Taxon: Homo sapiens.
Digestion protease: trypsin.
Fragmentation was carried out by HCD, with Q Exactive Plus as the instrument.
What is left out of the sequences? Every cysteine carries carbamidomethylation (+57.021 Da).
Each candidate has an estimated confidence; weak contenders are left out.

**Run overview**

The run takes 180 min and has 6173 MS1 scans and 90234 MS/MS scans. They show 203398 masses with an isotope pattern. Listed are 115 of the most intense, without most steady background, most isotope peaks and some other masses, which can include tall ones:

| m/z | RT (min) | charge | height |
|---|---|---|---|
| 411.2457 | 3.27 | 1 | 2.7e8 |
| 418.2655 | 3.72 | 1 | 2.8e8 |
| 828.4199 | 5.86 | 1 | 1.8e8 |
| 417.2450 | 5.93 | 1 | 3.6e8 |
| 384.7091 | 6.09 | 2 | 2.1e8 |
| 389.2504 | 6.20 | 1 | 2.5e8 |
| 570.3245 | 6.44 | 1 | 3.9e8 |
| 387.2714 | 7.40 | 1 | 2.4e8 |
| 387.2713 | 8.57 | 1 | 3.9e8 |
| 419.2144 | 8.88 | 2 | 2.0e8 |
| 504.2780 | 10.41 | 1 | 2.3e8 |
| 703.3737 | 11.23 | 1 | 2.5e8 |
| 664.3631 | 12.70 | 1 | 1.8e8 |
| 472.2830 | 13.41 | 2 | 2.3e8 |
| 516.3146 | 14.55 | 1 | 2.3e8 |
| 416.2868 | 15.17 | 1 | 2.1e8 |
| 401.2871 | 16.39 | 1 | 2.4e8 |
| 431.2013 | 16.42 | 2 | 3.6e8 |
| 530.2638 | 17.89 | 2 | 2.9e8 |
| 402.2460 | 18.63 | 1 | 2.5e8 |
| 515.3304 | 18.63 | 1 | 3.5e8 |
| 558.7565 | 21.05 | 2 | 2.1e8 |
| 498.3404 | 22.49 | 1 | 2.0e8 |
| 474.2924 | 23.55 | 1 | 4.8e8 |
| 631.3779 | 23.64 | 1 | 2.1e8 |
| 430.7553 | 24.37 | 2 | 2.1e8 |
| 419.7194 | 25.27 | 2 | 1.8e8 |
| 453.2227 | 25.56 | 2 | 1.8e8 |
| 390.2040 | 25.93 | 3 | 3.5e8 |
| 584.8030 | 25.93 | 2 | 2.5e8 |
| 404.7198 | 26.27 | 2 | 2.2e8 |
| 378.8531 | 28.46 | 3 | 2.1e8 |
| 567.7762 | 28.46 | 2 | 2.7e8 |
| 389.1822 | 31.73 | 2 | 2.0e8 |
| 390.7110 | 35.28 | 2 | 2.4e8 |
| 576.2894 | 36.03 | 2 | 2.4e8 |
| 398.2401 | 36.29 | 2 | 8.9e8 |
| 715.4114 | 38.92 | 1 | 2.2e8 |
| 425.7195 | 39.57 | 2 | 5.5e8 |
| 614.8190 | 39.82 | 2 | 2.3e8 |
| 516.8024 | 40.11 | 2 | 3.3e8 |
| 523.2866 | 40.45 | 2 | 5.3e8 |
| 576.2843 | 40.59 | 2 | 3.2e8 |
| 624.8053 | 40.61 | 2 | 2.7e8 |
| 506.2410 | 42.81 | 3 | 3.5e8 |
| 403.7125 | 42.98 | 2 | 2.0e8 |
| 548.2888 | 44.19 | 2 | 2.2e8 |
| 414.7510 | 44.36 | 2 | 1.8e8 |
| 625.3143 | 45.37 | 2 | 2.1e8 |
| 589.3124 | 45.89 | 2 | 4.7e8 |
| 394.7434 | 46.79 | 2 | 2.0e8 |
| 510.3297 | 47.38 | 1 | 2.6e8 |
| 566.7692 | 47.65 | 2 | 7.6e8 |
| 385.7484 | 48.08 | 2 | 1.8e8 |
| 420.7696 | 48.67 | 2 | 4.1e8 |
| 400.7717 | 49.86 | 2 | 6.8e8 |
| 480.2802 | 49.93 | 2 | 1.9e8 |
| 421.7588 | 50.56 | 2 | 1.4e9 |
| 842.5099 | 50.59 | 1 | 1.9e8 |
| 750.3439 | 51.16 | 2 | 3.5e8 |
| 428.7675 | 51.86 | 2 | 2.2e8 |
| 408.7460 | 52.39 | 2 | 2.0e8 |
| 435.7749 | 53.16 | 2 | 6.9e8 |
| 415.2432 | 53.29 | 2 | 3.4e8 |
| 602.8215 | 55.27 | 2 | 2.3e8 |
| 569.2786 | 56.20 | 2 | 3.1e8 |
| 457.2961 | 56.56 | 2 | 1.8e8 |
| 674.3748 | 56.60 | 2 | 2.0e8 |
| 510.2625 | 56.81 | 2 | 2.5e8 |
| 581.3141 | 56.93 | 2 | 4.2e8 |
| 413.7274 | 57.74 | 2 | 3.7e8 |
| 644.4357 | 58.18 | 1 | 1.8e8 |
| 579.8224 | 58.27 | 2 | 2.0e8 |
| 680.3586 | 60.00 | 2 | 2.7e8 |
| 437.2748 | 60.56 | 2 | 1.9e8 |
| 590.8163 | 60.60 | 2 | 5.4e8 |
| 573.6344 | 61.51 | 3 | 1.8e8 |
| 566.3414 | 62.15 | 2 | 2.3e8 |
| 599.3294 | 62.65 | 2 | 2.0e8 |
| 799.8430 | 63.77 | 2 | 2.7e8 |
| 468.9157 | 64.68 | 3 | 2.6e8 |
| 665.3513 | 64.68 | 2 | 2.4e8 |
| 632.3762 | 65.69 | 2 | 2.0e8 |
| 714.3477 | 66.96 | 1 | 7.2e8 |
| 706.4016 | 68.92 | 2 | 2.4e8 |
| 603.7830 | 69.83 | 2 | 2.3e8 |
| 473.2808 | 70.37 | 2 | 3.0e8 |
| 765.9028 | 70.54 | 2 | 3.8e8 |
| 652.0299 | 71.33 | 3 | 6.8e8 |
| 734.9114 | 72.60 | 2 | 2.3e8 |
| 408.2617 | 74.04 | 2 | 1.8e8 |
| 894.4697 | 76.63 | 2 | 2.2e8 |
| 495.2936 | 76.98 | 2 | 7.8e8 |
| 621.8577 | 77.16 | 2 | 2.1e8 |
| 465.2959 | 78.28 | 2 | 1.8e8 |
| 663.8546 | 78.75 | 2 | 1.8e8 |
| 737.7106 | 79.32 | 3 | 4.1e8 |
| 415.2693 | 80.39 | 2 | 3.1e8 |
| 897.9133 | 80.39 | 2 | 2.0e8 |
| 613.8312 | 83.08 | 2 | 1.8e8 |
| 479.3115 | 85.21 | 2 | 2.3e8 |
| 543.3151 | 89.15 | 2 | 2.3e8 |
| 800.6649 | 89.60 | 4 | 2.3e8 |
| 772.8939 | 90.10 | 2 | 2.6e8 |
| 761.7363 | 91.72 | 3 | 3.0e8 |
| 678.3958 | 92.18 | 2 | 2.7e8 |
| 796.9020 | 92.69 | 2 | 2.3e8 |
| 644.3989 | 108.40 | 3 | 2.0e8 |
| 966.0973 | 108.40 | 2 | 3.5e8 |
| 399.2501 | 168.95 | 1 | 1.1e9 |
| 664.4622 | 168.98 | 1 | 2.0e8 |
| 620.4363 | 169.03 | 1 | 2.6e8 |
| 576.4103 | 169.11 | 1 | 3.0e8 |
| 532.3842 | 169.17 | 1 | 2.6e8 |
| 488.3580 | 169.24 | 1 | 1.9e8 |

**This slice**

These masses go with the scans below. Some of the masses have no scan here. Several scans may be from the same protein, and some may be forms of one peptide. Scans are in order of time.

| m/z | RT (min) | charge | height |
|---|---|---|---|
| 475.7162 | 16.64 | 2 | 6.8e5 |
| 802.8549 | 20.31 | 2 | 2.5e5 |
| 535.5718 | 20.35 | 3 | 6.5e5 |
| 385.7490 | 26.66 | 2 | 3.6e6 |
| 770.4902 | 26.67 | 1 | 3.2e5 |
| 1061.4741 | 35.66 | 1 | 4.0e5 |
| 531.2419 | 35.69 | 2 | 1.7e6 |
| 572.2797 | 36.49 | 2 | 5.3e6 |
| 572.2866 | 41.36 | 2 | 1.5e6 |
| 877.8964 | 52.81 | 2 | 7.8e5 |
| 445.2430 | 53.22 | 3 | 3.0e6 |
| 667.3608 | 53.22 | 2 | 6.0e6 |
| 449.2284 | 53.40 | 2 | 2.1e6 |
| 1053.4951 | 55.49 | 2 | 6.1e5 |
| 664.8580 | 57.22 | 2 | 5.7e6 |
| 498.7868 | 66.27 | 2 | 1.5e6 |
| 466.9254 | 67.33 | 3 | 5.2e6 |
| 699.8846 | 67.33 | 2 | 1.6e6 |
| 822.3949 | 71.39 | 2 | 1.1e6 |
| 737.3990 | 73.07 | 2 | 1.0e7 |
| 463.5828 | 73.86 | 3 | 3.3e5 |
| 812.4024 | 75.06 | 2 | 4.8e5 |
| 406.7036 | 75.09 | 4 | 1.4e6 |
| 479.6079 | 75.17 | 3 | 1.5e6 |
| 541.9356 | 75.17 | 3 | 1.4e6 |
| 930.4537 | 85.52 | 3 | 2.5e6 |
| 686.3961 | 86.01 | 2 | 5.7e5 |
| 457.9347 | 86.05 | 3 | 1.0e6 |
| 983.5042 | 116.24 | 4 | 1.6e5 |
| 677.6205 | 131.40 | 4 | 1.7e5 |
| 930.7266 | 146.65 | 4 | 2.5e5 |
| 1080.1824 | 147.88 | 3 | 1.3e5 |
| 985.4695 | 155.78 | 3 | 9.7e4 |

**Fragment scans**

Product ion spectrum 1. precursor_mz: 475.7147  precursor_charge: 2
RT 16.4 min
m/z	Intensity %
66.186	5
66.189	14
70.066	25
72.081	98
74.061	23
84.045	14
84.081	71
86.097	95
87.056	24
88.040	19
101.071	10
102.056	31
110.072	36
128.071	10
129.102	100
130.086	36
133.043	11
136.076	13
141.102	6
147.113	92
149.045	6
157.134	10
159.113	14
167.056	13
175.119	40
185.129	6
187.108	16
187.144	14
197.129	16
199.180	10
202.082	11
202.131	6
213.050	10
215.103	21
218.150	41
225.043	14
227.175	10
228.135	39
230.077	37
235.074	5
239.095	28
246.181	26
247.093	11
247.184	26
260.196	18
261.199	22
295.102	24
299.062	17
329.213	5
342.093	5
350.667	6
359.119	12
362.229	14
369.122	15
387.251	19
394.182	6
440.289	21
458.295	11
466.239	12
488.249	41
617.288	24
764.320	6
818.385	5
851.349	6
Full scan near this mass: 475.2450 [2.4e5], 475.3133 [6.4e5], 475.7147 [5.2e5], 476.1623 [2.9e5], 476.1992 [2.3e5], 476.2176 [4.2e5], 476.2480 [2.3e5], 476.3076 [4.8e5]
Peak labels:
72.081  Imm-V
488.249  y4+
175.119  y1+
102.056  Imm-E
70.066  Imm-P
617.288  y5+
187.108  b2+
84.045  Imm-E-H2O
159.113  a2+
851.349  y7+
764.320  y6+
Matches:
1) VSM(+15.99)EPSER - high, 99%
Protein: F-actin-uncapping protein LRRC16A (CARMIL1, Q5VZK9)

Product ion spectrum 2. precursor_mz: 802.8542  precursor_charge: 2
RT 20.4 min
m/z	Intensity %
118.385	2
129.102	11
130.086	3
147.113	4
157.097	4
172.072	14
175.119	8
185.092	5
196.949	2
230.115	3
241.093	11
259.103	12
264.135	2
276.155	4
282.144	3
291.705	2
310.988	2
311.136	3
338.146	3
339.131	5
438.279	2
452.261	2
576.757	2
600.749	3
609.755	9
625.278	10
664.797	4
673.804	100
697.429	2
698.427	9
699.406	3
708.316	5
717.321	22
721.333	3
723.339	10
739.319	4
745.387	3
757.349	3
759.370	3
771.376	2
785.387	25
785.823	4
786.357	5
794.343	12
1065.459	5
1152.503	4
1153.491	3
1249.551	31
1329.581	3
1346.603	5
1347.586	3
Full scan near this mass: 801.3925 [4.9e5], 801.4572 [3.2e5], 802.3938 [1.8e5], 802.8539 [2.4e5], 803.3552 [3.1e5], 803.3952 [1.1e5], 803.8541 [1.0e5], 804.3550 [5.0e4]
Peak labels:
673.804  y12++
1249.551  y11+
717.321  y13++
172.072  b2+
794.343  p-NH3++
259.103  b3+
241.093  b3-H2O+
129.102  y1-H2O+
625.278  y11++
1346.603  y12+
1065.459  y9+
708.316  y13-H2O++
185.092  int SP
339.131  b4-NH3+
147.113  y1+
157.097  int SP-CO
1152.503  y10+
276.155  y2+
664.797  y12-H2O++
721.333  y5+
600.749  b12++
130.086  y1-NH3+
282.144  int SPP
1329.581  y12-NH3+
338.146  b4-H2O+
264.135  int SPP-H2O
576.757  y10++
Matches:
1) GNSPPSSGEACREEK - high, 99%
Protein: N-alpha-acetyltransferase 10 (NAA10, P41227)

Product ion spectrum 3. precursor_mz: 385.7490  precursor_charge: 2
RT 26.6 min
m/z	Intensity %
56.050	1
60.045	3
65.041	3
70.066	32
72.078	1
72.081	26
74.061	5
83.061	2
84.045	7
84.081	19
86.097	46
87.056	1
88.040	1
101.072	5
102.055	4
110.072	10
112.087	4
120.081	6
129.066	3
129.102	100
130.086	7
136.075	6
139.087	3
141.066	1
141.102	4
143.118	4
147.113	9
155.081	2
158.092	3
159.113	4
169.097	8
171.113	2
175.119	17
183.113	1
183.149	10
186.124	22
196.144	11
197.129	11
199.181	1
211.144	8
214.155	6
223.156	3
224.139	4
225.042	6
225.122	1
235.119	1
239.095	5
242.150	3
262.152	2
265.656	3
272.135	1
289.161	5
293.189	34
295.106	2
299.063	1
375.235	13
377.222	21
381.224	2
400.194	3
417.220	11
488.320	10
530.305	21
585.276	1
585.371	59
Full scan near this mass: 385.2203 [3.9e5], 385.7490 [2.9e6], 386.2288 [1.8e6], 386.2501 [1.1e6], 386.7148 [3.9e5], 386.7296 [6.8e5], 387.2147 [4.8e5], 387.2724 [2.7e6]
Peak labels:
585.371  y5+
86.097  Imm-L/I
293.189  y5++
70.066  Imm-P
186.124  b2+
84.081  Imm-K-NH3
175.119  y1+
375.235  y3+
488.320  y4+
169.097  b2-NH3+
112.087  Imm-R-NH3
60.045  Imm-S
158.092  y1-NH3+
262.152  y2+
Matches:
1) GKPLISR - fairly high, 95%
Protein: AP-1 complex subunit mu-2 (AP1M2, Q9Y6Q5)

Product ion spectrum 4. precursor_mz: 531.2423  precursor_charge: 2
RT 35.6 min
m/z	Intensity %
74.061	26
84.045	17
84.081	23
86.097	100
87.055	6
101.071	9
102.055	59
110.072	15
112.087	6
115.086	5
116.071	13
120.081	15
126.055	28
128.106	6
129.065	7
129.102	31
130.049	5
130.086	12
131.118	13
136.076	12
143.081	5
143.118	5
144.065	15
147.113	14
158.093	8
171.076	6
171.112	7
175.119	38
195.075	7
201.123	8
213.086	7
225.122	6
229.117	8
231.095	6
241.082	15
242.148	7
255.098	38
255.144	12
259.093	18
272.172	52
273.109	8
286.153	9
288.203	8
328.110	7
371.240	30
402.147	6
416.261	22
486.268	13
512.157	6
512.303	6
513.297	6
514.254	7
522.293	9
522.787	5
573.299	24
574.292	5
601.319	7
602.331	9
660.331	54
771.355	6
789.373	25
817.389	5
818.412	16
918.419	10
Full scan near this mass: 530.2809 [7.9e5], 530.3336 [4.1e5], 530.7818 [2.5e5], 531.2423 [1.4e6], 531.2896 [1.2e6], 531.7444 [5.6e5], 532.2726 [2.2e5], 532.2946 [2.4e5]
Peak labels:
102.055  Imm-E
660.331  y6+
272.172  y2+
255.098  b2-H2O+
175.119  y1+
371.240  y3+
74.061  Imm-T
789.373  y7+
573.299  y5+
84.045  Imm-E-H2O
144.065  b1+
486.268  y4+
116.071  a1+
255.144  y2-NH3+
918.419  y8+
273.109  b2+
158.093  y1-NH3+
402.147  b3+
112.087  Imm-R-NH3
Matches:
1) (+42.01)-TEESSDVPR - high, 99%
Protein: F-actin-uncapping protein LRRC16A (CARMIL1, Q5VZK9)

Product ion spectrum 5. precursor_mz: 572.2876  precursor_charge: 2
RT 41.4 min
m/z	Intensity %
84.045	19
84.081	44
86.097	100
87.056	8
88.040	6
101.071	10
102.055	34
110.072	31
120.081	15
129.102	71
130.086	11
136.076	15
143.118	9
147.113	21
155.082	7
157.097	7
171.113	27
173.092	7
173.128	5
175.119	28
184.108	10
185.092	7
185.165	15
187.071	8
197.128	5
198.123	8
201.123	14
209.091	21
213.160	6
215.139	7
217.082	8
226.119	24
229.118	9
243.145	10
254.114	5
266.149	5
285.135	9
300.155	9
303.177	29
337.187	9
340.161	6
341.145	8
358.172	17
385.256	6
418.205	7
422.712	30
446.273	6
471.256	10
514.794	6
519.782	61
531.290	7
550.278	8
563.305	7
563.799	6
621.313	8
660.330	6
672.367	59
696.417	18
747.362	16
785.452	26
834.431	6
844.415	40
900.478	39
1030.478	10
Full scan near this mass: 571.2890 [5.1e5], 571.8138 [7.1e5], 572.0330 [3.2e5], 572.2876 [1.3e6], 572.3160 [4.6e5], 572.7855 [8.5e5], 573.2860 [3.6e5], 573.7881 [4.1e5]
Peak labels:
86.097  Imm-L/I
844.415  y7+
102.055  Imm-E
422.712  y7++
303.177  y2+
175.119  y1+
171.113  b2+
84.045  Imm-E-H2O
747.362  y6+
1030.478  y9+
101.071  Imm-Q
300.155  b3+
143.118  a2+
531.290  y4+
418.205  y3+
660.330  y5+
88.040  Imm-D
Matches:
1) LGEPSEIDQR - high, 99%
Protein: WASH complex subunit 4 (WASHC4, Q2M389)

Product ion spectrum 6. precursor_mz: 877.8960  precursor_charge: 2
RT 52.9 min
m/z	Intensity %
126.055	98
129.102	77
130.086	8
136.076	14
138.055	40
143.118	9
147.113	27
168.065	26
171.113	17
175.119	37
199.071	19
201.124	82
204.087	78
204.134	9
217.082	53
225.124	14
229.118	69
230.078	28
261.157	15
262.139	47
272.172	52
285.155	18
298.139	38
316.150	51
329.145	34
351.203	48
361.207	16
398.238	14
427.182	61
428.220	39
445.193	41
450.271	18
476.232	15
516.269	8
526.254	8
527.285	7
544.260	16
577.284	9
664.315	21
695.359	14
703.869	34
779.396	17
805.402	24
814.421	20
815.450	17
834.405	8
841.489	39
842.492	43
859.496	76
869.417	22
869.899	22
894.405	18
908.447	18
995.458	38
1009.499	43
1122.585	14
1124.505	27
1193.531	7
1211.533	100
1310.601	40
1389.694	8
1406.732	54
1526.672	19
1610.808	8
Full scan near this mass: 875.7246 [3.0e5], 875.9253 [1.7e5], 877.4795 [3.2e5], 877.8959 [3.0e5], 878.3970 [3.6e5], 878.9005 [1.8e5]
Peak labels:
1211.533  y11+
201.124  a2+
229.118  b2+
427.182  b4-H2O+
316.150  b3+
262.139  y2+
445.193  b4+
1310.601  y12+
298.139  b3-H2O+
995.458  y9+
1124.505  y10+
664.315  y6+
1526.672  y14+
894.405  y8+
544.260  b5+
361.207  y3+
476.232  y4+
577.284  y5+
516.269  a5+
526.254  b5-H2O+
1193.531  y11-H2O+
Matches:
1) DLSEVSETTESTDVKD - high, 99%
Protein: N-alpha-acetyltransferase 10 (NAA10, P41227)

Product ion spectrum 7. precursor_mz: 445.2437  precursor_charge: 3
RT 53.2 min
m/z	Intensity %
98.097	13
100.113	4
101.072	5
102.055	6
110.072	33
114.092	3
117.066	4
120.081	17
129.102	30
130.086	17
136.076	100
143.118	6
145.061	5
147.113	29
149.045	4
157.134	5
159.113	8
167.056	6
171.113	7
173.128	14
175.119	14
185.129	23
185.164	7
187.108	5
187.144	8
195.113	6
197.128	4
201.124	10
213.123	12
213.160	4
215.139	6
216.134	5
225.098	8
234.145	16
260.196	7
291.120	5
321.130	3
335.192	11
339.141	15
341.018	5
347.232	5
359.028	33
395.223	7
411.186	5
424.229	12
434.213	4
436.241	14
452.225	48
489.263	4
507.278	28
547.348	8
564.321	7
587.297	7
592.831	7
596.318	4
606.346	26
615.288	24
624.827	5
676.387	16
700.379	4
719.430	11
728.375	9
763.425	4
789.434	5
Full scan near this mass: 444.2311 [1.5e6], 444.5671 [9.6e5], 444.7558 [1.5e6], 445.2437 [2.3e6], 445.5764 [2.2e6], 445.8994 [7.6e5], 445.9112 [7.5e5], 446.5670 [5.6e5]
Peak labels:
136.076  Imm-Y
452.225  b4+
110.072  Imm-H
129.102  y1-H2O+
147.113  y1+
507.278  y5+
606.346  y6+
615.288  b5+
130.086  y1-NH3+
234.145  y2+
339.141  b3+
436.241  y4+
424.229  a4+
335.192  y3+
719.430  y7+
728.375  b6+
225.098  b2+
185.164  int LV-CO
587.297  a5+
171.113  int VA
143.118  int VA-CO
216.134  y2-H2O+
213.160  int LV
489.263  y5-H2O+
700.379  a6+
434.213  b4-H2O+
321.130  b3-H2O+
Matches:
1) HSNLYLVATTSK - high, 99%
Protein: AP-1 complex subunit mu-2 (AP1M2, Q9Y6Q5)

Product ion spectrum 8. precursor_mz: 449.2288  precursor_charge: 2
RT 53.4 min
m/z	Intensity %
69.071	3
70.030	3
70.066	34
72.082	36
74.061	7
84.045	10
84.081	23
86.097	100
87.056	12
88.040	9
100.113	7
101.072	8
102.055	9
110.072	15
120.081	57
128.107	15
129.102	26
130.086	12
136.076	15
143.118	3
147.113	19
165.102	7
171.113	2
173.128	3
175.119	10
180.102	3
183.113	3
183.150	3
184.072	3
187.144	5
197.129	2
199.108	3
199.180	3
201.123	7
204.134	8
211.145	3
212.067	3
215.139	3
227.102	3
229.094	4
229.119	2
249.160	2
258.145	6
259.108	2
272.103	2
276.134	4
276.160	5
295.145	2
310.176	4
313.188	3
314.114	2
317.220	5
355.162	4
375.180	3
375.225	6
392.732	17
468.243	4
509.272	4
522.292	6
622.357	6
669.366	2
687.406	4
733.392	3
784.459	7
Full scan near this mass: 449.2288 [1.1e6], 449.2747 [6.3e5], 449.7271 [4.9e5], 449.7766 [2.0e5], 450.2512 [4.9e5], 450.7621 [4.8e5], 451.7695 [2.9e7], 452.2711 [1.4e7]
Peak labels:
120.081  Imm-F
72.082  Imm-V
129.102  y1-H2O+
84.081  Imm-K-NH3
147.113  y1+
87.056  a1+
130.086  y1-NH3+
84.045  Imm-E-H2O
102.055  Imm-E
522.292  y4+
258.145  y2-H2O+
375.225  y3+
276.160  y2+
229.094  b2+
212.067  b2-NH3+
669.366  y5+
Matches:
1) NNFFVEK - high, 99%
Protein: Ubiquitin carboxyl-terminal hydrolase 39 (USP39, Q53GS9)

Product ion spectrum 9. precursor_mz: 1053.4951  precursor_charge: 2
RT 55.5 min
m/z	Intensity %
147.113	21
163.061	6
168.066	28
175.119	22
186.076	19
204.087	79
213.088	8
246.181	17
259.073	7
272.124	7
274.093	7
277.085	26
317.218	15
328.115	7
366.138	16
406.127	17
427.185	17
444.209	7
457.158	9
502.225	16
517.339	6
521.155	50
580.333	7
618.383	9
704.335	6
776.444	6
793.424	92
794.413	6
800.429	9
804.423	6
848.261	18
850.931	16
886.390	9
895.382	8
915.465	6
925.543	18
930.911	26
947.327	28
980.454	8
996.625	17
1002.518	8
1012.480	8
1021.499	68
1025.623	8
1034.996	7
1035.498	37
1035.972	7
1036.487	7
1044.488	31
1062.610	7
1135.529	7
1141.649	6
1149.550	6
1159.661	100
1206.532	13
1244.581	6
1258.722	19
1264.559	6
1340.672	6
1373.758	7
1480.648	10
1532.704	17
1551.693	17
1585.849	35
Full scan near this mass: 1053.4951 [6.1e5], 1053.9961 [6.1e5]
Peak labels:
1159.661  y11+
793.424  y15++
1021.499  p-CH4SO++
521.155  b4+
1585.849  y15+
1044.488  p-H2O++
947.327  b8+
277.085  b2+
930.911  b17++
147.113  y1+
1258.722  y12+
925.543  y9+
848.261  b7+
406.127  b3+
427.185  int PDDV
246.181  y2+
850.931  y16++
317.218  y3+
618.383  y6+
457.158  b4-CH4SO+
886.390  b16-H2O++
980.454  b18++
213.088  b2-CH4SO+
895.382  b16++
328.115  int DPD
580.333  y11++
1373.758  y13+
1062.610  y10+
259.073  b2-H2O+
1141.649  y11-H2O+
517.339  y5+
915.465  y17++
Matches:
1) M(+15.99)EEDPDDVPHGHITSLAVK - high, 99%
Protein: N-alpha-acetyltransferase 10 (NAA10, P41227)

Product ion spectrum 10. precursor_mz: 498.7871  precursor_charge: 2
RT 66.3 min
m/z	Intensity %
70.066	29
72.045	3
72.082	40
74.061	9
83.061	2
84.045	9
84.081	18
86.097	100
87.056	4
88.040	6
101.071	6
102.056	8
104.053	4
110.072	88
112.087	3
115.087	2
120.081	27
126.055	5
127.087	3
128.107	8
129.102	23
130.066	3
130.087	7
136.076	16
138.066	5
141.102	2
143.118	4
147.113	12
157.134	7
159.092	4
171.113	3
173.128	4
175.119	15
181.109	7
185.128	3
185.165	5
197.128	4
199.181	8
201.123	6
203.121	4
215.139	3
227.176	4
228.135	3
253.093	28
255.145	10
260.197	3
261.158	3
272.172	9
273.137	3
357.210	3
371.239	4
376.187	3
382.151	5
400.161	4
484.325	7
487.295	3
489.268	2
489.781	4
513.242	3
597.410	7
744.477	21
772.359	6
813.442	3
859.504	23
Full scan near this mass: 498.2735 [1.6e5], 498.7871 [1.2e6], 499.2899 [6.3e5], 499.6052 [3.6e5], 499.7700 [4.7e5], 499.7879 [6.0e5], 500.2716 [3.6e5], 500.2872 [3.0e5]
Peak labels:
86.097  Imm-L/I
72.082  Imm-V
70.066  Imm-P
175.119  y1+
255.145  y2-NH3+
272.172  y2+
143.118  a2+
371.239  y3+
489.781  p-H2O++
112.087  Imm-R-NH3
171.113  b2+
Matches:
1) LGPCVVVPR - fairly high, 90%
Protein: Histone-lysine N-methyltransferase PRDM16 (PRDM16, Q9HAZ2)

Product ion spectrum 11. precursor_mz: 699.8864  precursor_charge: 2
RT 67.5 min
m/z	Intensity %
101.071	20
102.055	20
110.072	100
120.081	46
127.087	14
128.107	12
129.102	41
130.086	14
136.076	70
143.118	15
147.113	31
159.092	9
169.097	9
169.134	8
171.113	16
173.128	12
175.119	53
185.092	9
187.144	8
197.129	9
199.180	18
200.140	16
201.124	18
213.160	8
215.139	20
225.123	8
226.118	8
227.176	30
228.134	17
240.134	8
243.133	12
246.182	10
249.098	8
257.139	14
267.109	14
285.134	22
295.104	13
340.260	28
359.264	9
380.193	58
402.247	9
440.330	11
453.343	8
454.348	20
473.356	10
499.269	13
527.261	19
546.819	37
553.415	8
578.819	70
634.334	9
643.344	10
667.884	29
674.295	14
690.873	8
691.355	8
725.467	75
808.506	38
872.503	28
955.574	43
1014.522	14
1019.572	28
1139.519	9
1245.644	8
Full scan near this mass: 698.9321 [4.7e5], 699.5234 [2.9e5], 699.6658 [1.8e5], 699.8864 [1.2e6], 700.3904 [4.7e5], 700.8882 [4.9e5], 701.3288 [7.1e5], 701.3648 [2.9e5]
Peak labels:
110.072  Imm-H
725.467  y6+
578.819  y9++
380.193  b3+
175.119  y1+
120.081  Imm-F
955.574  y8-CH4SO+
808.506  y7-CH4SO+
546.819  y9-CH4SO++
227.176  int LL
667.884  p-CH4SO++
872.503  y7+
1019.572  y8+
285.134  int HF
101.071  Imm-Q
215.139  a2+
102.055  Imm-E
527.261  b4+
199.180  int LL-CO
228.134  int VQ
200.140  int VQ-CO
267.109  int EH
674.295  b5+
257.139  int HF-CO
499.269  a4+
243.133  b2+
643.344  y10++
402.247  y3+
634.334  y10-H2O++
225.123  b2-H2O+
213.160  int LV
690.873  p-H2O++
249.098  int EH-H2O
Matches:
1) IEHFM(+15.99)PLLVQR - high, 99%
Protein: AP-1 complex subunit mu-2 (AP1M2, Q9Y6Q5)

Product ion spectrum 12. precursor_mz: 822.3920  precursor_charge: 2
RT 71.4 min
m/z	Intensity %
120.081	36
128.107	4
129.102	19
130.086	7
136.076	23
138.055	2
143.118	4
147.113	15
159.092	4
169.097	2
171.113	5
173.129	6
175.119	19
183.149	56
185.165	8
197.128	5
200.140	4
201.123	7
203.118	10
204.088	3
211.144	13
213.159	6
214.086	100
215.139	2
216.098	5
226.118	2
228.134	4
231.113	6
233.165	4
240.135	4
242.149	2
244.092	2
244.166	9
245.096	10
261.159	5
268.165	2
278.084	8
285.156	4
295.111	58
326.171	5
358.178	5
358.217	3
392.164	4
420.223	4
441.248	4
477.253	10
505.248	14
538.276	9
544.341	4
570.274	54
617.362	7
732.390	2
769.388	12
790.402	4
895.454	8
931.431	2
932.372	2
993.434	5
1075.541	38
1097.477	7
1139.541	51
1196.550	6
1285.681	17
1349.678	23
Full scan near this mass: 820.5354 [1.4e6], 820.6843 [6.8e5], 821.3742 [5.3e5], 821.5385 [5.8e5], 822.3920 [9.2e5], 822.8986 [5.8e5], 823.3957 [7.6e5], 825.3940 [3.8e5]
Peak labels:
295.111  b2+
570.274  y10++
1139.541  y10+
1075.541  y10-CH4SO+
120.081  Imm-F
1349.678  y12+
136.076  Imm-Y
129.102  y1-H2O+
1285.681  y12-CH4SO+
147.113  y1+
505.248  b4+
477.253  a4+
538.276  y10-CH4SO++
895.454  y8+
130.086  y1-NH3+
617.362  y6+
231.113  b2-CH4SO+
358.178  int M(+15.99)PI
392.164  b3+
441.248  b4-CH4SO+
732.390  y7+
Matches:
1) FM(+15.99)PIPM(+15.99)YDASQALK - high, 99%
Protein: F-actin-uncapping protein LRRC16A (CARMIL1, Q5VZK9)

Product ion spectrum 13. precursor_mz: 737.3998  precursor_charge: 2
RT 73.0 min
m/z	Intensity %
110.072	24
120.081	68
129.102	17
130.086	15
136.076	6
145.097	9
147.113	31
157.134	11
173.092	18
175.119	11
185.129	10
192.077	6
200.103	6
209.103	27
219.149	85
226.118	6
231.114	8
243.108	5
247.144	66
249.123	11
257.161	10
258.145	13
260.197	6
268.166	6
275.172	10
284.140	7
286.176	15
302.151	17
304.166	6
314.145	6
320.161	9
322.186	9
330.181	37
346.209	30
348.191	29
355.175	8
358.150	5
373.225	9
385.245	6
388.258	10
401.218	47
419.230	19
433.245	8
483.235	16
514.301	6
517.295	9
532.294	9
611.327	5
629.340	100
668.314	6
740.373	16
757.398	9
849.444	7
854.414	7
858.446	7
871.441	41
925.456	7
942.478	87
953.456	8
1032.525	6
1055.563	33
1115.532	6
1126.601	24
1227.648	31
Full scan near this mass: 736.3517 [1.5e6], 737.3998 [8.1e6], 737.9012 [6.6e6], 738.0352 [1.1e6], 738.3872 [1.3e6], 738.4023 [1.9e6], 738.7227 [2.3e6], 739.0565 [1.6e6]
Peak labels:
629.340  y5+
942.478  y8+
219.149  a2+
120.081  Imm-F
247.144  b2+
401.218  b4-H2O+
871.441  y7+
330.181  b3-H2O+
1055.563  y9+
1227.648  y11+
147.113  y1+
346.209  y3+
348.191  b3+
1126.601  y10+
419.230  b4+
173.092  int TA
129.102  y1-H2O+
302.151  int FTA-H2O
483.235  int QPWA
740.373  y6-NH3+
286.176  int TAI
130.086  y1-NH3+
258.145  y2-NH3+
157.134  int AI-CO
249.123  int FT
275.172  y2+
185.129  int AI
257.161  y2-H2O+
320.161  int FTA
145.097  int TA-CO
757.398  y6+
433.245  int FTAI
355.175  int PWA
231.114  int FT-H2O
925.456  y8-NH3+
854.414  y7-NH3+
284.140  int PW
314.145  int ANQ
514.301  b5-H2O+
200.103  int AQ
226.118  int QP
268.166  int TAI-H2O
243.108  int NQ
Matches:
1) VFTAIANQPWAQK - high, 99%
Protein: 26S proteasome non-ATPase regulatory subunit 5 (PSMD5, Q16401)

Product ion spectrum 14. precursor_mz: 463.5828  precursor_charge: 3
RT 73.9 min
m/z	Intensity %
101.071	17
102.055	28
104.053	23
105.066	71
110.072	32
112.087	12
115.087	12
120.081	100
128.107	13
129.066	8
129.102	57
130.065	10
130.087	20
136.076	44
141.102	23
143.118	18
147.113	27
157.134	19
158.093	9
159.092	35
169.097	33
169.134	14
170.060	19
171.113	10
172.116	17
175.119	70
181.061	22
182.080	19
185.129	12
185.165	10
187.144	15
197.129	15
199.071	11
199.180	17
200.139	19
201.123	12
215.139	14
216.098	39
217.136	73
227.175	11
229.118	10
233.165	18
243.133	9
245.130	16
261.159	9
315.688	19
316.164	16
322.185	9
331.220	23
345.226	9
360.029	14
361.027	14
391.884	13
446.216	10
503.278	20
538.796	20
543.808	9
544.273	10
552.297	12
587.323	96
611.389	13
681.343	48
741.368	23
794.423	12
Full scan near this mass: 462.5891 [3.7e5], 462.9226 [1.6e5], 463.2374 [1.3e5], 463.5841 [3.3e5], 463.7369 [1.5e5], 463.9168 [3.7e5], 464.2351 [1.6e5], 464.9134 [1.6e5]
Peak labels:
120.081  Imm-F
587.323  y10++
175.119  y1+
216.098  b2+
331.220  y2+
503.278  y8++
538.796  y9++
315.688  y5++
101.071  Imm-Q
316.164  int PAF
391.884  y10+++
112.087  Imm-R-NH3
199.071  b2-NH3+
544.273  int PAFLD
158.093  y1-NH3+
Matches:
1) SQPAFLDAIDRR - high, 99%
Protein: Cyclic AMP-dependent transcription factor ATF-6 beta (ATF6B, Q99941)

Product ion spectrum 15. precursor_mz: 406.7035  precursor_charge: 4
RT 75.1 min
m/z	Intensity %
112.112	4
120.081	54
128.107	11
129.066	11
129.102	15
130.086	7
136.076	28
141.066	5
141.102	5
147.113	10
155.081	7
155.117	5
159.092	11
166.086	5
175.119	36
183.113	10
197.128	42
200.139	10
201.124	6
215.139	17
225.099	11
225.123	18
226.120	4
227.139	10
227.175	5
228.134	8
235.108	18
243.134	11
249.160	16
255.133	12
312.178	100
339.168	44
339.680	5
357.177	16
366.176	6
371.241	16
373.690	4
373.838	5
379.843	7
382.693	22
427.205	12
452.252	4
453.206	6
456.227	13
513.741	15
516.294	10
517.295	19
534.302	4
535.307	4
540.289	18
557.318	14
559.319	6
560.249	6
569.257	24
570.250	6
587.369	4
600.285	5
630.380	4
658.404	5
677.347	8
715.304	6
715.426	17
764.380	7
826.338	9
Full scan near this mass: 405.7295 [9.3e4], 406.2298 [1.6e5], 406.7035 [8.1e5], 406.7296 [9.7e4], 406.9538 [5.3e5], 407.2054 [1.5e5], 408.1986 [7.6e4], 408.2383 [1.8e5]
Peak labels:
312.178  y2+
120.081  Imm-F
339.168  b3-H2O+
175.119  y1+
569.257  y9-NH3++
382.693  y6++
235.108  int FS
540.289  y4+
225.123  b2-H2O+
215.139  a2+
357.177  b3+
513.741  y8++
456.227  y7++
427.205  y3+
225.099  int SH
243.134  b2+
200.139  int LN-CO
228.134  int LN
677.347  y5+
764.380  y6+
366.176  int HLD
453.206  int SHLD
373.690  y6-H2O++
452.252  b4-H2O+
Matches:
1) ELNLQDFSHLDHR - high, 99%
Protein: F-actin-uncapping protein LRRC16A (CARMIL1, Q5VZK9)

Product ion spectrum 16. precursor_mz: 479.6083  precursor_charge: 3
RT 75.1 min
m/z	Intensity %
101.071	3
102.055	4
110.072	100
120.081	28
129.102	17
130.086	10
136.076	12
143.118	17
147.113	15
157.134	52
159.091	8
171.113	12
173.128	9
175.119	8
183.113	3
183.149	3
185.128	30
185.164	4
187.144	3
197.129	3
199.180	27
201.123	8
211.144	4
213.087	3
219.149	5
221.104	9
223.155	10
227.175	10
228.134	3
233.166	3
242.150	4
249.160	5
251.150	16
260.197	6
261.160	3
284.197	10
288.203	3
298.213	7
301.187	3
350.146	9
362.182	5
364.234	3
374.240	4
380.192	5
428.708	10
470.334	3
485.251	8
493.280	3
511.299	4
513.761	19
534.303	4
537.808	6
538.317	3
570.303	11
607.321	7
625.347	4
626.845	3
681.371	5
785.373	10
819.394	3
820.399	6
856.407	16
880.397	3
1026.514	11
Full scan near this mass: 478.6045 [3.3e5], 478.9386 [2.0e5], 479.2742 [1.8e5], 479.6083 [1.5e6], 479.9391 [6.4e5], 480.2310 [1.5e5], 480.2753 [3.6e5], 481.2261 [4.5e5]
Peak labels:
110.072  Imm-H
157.134  a2+
185.128  b2+
199.180  int LL-CO
513.761  y9++
129.102  y1-H2O+
143.118  int LG-CO
856.407  y7+
147.113  y1+
171.113  int LG
570.303  y10++
1026.514  y9+
227.175  int LL
428.708  y7++
785.373  y6+
130.086  y1-NH3+
284.197  int LLG
485.251  y8++
298.213  b3+
260.197  y2+
242.150  int GLA
625.347  y5+
511.299  y4+
374.240  y3+
228.134  int NL
626.845  y11++
Matches:
1) ALLLGLACNHNLK - high, 99%
Protein: F-actin-uncapping protein LRRC16A (CARMIL1, Q5VZK9)

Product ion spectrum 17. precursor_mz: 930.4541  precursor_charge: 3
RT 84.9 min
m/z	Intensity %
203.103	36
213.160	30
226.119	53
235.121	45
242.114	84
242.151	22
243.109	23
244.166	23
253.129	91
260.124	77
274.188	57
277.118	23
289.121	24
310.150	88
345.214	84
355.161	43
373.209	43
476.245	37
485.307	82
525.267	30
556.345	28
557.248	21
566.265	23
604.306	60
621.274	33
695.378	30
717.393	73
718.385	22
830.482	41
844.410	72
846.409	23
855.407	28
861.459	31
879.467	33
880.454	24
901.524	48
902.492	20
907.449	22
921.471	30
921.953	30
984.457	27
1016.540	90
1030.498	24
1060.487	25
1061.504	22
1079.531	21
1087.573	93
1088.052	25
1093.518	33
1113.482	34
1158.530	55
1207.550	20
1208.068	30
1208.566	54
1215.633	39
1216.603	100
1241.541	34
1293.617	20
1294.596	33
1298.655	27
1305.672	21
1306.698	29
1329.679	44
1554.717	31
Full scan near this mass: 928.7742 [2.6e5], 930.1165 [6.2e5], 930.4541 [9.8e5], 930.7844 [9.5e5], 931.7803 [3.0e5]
Peak labels:
844.410  b15++
525.267  b9++
1061.504  y20-NH3++
Matches:
1) LGLHDNNWVLPCNGPGGGRAGREEGR at M+1 - low, 50%
2) QWYKPHYQNSGGGNGVDLSVLNEAR - very low, 20%

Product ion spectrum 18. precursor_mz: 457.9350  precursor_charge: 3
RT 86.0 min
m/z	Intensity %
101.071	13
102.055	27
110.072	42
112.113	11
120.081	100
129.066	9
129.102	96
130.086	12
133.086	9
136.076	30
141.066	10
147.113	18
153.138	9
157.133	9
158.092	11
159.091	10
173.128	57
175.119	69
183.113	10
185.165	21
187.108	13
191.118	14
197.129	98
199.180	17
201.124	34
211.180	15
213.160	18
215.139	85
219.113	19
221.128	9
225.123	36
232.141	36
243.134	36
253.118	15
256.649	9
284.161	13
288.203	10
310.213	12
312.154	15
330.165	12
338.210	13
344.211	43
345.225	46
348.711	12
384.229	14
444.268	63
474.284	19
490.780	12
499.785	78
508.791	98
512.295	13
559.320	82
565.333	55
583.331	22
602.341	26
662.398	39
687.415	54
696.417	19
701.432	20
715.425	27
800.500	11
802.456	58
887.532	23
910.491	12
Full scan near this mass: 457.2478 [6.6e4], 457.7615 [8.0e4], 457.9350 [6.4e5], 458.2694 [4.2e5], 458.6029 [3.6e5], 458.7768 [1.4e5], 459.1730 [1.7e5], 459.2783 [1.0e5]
Peak labels:
508.791  y9++
215.139  a2+
559.320  y5+
499.785  y9-H2O++
175.119  y1+
444.268  y8++
565.333  y10++
687.415  y6+
345.225  y3+
344.211  y6++
232.141  y2+
225.123  b2-H2O+
243.134  b2+
102.055  a1+
887.532  y8+
185.165  int VI-CO
213.160  int VI
312.154  int IES-H2O
338.210  b3-H2O+
910.491  b8-H2O+
330.165  int IES
158.092  y1-NH3+
800.500  y7+
Matches:
1) ELIESIKDVIGR - high, 99%
Protein: F-actin-uncapping protein LRRC16A (CARMIL1, Q5VZK9)
Another precursor seems to contribute: ISLQWLR [z=2] - b2+ 201.124, y2+ 288.203, y3+ 474.284, y4+ 602.341, y5+ 715.425, y6+ 802.456

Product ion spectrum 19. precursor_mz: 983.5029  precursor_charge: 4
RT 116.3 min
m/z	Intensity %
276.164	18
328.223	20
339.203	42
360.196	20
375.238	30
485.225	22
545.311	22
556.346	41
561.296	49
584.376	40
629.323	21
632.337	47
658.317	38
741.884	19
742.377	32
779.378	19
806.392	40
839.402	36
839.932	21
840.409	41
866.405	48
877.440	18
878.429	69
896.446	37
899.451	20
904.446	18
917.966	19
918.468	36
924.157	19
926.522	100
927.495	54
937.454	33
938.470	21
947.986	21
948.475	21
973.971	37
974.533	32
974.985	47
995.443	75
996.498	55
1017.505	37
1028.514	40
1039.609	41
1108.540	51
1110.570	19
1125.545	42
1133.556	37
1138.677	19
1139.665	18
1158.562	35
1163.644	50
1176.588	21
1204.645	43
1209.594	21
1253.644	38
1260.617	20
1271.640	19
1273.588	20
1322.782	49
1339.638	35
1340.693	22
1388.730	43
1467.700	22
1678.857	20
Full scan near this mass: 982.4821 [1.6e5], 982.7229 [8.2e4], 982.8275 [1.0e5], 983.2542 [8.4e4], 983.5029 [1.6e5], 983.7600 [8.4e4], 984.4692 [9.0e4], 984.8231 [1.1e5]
Peak labels:
995.443  y9+
1108.540  y10+
561.296  y5+
866.405  y8+
974.985  b20-NH3++
632.337  y6+
973.971  y18-H2O++
839.402  y15++
918.468  b19-NH3++
375.238  y3+
1209.594  y11+
328.223  b3+
779.378  y7+
917.966  b19-H2O++
276.164  y2+
Matches:
1) TLLPNLYHVGGASWAGASGLLSSPIQ(+0.98)ETLESM(+15.99)AGEVTR at M+1 - low, 40%
2) TLLPNLYHVGGASWAGASGLLSSPIQETLESM(+15.99)AGEVTR at M+2 - very low, 35%
3) TLLPN(+0.98)LYHVGGASWAGASGLLSSPIQETLESM(+15.99)AGEVTR at M+1 - very low, 15%
Protein: F-actin-uncapping protein LRRC16A (CARMIL1, Q5VZK9)

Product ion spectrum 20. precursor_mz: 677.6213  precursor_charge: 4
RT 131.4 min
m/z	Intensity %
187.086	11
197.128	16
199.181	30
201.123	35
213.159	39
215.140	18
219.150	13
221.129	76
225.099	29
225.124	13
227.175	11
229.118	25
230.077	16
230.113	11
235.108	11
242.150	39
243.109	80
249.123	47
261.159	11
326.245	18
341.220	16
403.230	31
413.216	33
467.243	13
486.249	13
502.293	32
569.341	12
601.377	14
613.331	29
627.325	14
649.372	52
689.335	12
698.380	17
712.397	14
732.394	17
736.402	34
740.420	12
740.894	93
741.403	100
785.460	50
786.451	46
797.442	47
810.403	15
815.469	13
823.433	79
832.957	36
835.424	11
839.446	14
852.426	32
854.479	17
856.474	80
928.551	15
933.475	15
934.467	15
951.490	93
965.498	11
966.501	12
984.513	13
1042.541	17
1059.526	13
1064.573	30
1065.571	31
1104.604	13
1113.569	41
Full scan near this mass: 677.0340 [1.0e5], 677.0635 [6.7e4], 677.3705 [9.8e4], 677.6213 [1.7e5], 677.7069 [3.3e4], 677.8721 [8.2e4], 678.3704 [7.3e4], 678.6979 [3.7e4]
Peak labels:
741.403  y7+
740.894  y14++
243.109  y2+
797.442  y15++
1113.569  b10+
242.150  int ALG
832.957  y16++
413.216  y4+
613.331  y6+
225.099  y2-H2O+
854.479  y8+
1042.541  b9+
698.380  b6+
732.394  y14-NH3++
712.397  y13++
1104.604  y10+
569.341  b5+
230.113  int GAT
Matches:
1) KVNNIETGWALGATFHLLQSLGISH at M+1 - high, 99%
Protein: Nucleoside diphosphate phosphatase ENTPD5 (ENTPD5, O75356)

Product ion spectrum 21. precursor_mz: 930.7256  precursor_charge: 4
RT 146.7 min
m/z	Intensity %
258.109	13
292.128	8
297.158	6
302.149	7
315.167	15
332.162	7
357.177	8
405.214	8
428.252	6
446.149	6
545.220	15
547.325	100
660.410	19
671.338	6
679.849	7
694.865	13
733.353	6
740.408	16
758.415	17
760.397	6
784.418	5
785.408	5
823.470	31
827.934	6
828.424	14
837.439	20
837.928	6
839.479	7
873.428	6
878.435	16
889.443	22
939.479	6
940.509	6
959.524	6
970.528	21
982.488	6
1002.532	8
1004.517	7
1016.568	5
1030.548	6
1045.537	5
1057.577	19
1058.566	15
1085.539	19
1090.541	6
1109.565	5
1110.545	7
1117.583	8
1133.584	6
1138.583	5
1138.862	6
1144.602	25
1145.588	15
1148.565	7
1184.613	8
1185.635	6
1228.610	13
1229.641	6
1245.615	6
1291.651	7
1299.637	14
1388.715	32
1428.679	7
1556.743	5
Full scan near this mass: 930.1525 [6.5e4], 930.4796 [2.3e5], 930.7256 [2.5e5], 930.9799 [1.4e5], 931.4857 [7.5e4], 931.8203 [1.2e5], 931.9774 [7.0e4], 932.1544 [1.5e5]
Peak labels:
547.325  y5+
1388.715  y12+
823.470  y7+
1144.602  y10+
889.443  b8+
970.528  y8+
660.410  y6+
1057.577  y9+
315.167  int ISN
258.109  int QE
694.865  y12++
1228.610  y23-NH3++
292.128  b2+
357.177  int IDQ
405.214  b3+
1002.532  b9+
302.149  int PGF
332.162  int PFS
1291.651  y11+
1428.679  b13-NH3+
1245.615  b11+
428.252  int ISNI
297.158  int ISN-H2O
733.353  b6+
Matches:
1) QYLAQEGVIDQISNIIVGADSDPFSSFYLPGFVK at M+2 - low, 60%
2) QYLAQEGVIDQISN(+0.98)IIVGADSDPFSSFYLPGFVK at M+1 - very low, 30%
Protein: 26S proteasome non-ATPase regulatory subunit 5 (PSMD5, Q16401)

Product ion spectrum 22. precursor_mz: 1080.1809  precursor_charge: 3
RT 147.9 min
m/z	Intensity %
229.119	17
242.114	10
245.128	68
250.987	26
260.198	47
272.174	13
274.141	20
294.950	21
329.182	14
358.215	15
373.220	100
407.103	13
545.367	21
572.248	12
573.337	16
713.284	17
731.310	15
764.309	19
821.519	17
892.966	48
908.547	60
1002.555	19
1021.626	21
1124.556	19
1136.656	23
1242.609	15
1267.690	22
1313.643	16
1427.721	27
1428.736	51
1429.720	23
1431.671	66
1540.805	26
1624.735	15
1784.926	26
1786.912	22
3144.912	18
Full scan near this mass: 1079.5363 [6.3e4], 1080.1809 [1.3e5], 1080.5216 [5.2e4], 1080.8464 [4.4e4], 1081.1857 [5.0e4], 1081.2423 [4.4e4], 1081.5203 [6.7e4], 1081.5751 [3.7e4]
Peak labels:
908.547  y8+
1428.736  y12+ iso1
892.966  y15++
260.198  y2+
1427.721  y12+
1540.805  y13+
1784.926  y15+
1136.656  y10+
1267.690  y11+
545.367  y5+
1021.626  y9+
764.309  int PFLCMD
713.284  b6-H2O+
229.119  b2+
821.519  y7+
731.310  b6+
358.215  int PFL
407.103  int CMD
242.114  int GSP
Matches:
1) EVCDNLENFTSGSPFLCMDLSYITALLK at M+1 - medium, 70%
2) EVCDNLEN(+0.98)FTSGSPFLCMDLSYITALLK - very low, 20%
Protein: Nucleoside diphosphate phosphatase ENTPD5 (ENTPD5, O75356)

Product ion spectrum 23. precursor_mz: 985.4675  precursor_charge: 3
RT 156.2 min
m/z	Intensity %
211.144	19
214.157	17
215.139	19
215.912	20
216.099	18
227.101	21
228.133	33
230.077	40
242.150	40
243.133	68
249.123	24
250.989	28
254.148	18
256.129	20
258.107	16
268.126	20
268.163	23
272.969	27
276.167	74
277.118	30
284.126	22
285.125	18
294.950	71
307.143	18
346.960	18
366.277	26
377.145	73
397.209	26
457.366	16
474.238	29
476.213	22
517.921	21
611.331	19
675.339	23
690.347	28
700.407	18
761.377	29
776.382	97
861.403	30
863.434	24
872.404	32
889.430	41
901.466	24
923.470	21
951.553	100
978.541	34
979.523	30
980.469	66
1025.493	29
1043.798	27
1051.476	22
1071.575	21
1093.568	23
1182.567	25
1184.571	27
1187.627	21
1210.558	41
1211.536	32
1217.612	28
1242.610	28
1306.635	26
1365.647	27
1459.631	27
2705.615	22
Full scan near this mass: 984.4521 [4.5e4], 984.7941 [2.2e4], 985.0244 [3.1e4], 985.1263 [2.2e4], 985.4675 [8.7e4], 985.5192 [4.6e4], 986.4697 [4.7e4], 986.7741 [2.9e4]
Peak labels:
776.382  y7+
377.145  b3+
980.469  b8+
230.077  b2+
1182.567  y20++
1093.568  b9+
1051.476  y18++
476.213  b4+
Matches:
1) DNFVIVYELLDELM(+15.99)DFGFPQTTDSK at M+2 - medium, 75%
Protein: AP-1 complex subunit mu-2 (AP1M2, Q9Y6Q5), if the peptide is right

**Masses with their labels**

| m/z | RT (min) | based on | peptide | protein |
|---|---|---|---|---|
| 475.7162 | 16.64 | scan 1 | VSM(+15.99)EPSER | CARMIL1 |
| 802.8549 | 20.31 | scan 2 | GNSPPSSGEACREEK | NAA10 |
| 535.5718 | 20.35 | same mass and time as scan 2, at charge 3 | GNSPPSSGEACREEK | NAA10 |
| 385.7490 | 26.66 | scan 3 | GKPLISR | AP1M2 |
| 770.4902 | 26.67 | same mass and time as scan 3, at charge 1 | GKPLISR | AP1M2 |
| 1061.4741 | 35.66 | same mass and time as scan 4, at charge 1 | (+42.01)-TEESSDVPR | CARMIL1 |
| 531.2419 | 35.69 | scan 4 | (+42.01)-TEESSDVPR | CARMIL1 |
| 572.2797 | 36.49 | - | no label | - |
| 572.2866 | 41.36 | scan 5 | LGEPSEIDQR | WASHC4 |
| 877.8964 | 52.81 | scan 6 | DLSEVSETTESTDVKD | NAA10 |
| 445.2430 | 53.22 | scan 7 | HSNLYLVATTSK | AP1M2 |
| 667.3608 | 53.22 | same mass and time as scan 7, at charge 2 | HSNLYLVATTSK | AP1M2 |
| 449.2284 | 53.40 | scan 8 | NNFFVEK | USP39 |
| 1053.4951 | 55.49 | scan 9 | M(+15.99)EEDPDDVPHGHITSLAVK | NAA10 |
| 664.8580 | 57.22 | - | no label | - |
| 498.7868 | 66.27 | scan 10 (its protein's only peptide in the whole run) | LGPCVVVPR | PRDM16 (rests on one peptide) |
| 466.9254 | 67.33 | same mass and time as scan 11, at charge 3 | IEHFM(+15.99)PLLVQR | AP1M2 |
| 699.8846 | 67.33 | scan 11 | IEHFM(+15.99)PLLVQR | AP1M2 |
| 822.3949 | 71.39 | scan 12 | FM(+15.99)PIPM(+15.99)YDASQALK | CARMIL1 |
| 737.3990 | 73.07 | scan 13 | VFTAIANQPWAQK | PSMD5 |
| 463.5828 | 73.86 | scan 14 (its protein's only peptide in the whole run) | SQPAFLDAIDRR | ATF6B (rests on one peptide) |
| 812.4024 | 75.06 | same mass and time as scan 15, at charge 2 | ELNLQDFSHLDHR | CARMIL1 |
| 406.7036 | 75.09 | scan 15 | ELNLQDFSHLDHR | CARMIL1 |
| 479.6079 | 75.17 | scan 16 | ALLLGLACNHNLK | CARMIL1 |
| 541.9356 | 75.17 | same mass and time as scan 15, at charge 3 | ELNLQDFSHLDHR | CARMIL1 |
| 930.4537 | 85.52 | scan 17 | LGLHDNNWVLPCNGPGGGRAGREEGR at M+1 (only a guess) | - |
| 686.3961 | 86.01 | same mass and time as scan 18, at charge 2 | ELIESIKDVIGR | CARMIL1 |
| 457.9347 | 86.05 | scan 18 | ELIESIKDVIGR | CARMIL1 |
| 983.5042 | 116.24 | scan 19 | TLLPNLYHVGGASWAGASGLLSSPIQ(+0.98)ETLESM(+15.99)AGEVTR at M+1 (uncertain) | CARMIL1 |
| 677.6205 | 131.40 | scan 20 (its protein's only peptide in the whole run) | KVNNIETGWALGATFHLLQSLGISH at M+1 | ENTPD5 (rests on one peptide) |
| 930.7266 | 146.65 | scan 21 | QYLAQEGVIDQISNIIVGADSDPFSSFYLPGFVK at M+2 (uncertain) | PSMD5 |
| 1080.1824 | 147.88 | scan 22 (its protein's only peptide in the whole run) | EVCDNLENFTSGSPFLCMDLSYITALLK at M+1 (uncertain) | ENTPD5 (rests on one peptide) |
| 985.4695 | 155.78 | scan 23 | DNFVIVYELLDELM(+15.99)DFGFPQTTDSK at M+2 (uncertain) | AP1M2, if the peptide is right |

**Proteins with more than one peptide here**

- Scans 1, 4, 12, 15, 16, 18 and 19: 7 peptides of F-actin-uncapping protein LRRC16A (CARMIL1, Q5VZK9). These scans cover residues 2-22, 130-137, 193-205, 443-455, 631-644 and 732-769 of its 1371 residues.
- Scans 2, 6 and 9: 3 peptides of N-alpha-acetyltransferase 10 (NAA10, P41227). These scans cover residues 60-78, 184-198 and 211-226 of its 235 residues.
- Scans 3, 7 and 11: 3 peptides of AP-1 complex subunit mu-2 (AP1M2, Q9Y6Q5). These scans cover residues 13-19, 30-40 and 62-73 of its 423 residues. Scan 23 may belong here too.
- Scans 13 and 21: 2 peptides of 26S proteasome non-ATPase regulatory subunit 5 (PSMD5, Q16401). These scans cover residues 242-275 and 417-429 of its 504 residues.
- Scans 20 and 22: 2 peptides of Nucleoside diphosphate phosphatase ENTPD5 (ENTPD5, O75356). These scans cover residues 361-388 and 404-428 of its 428 residues.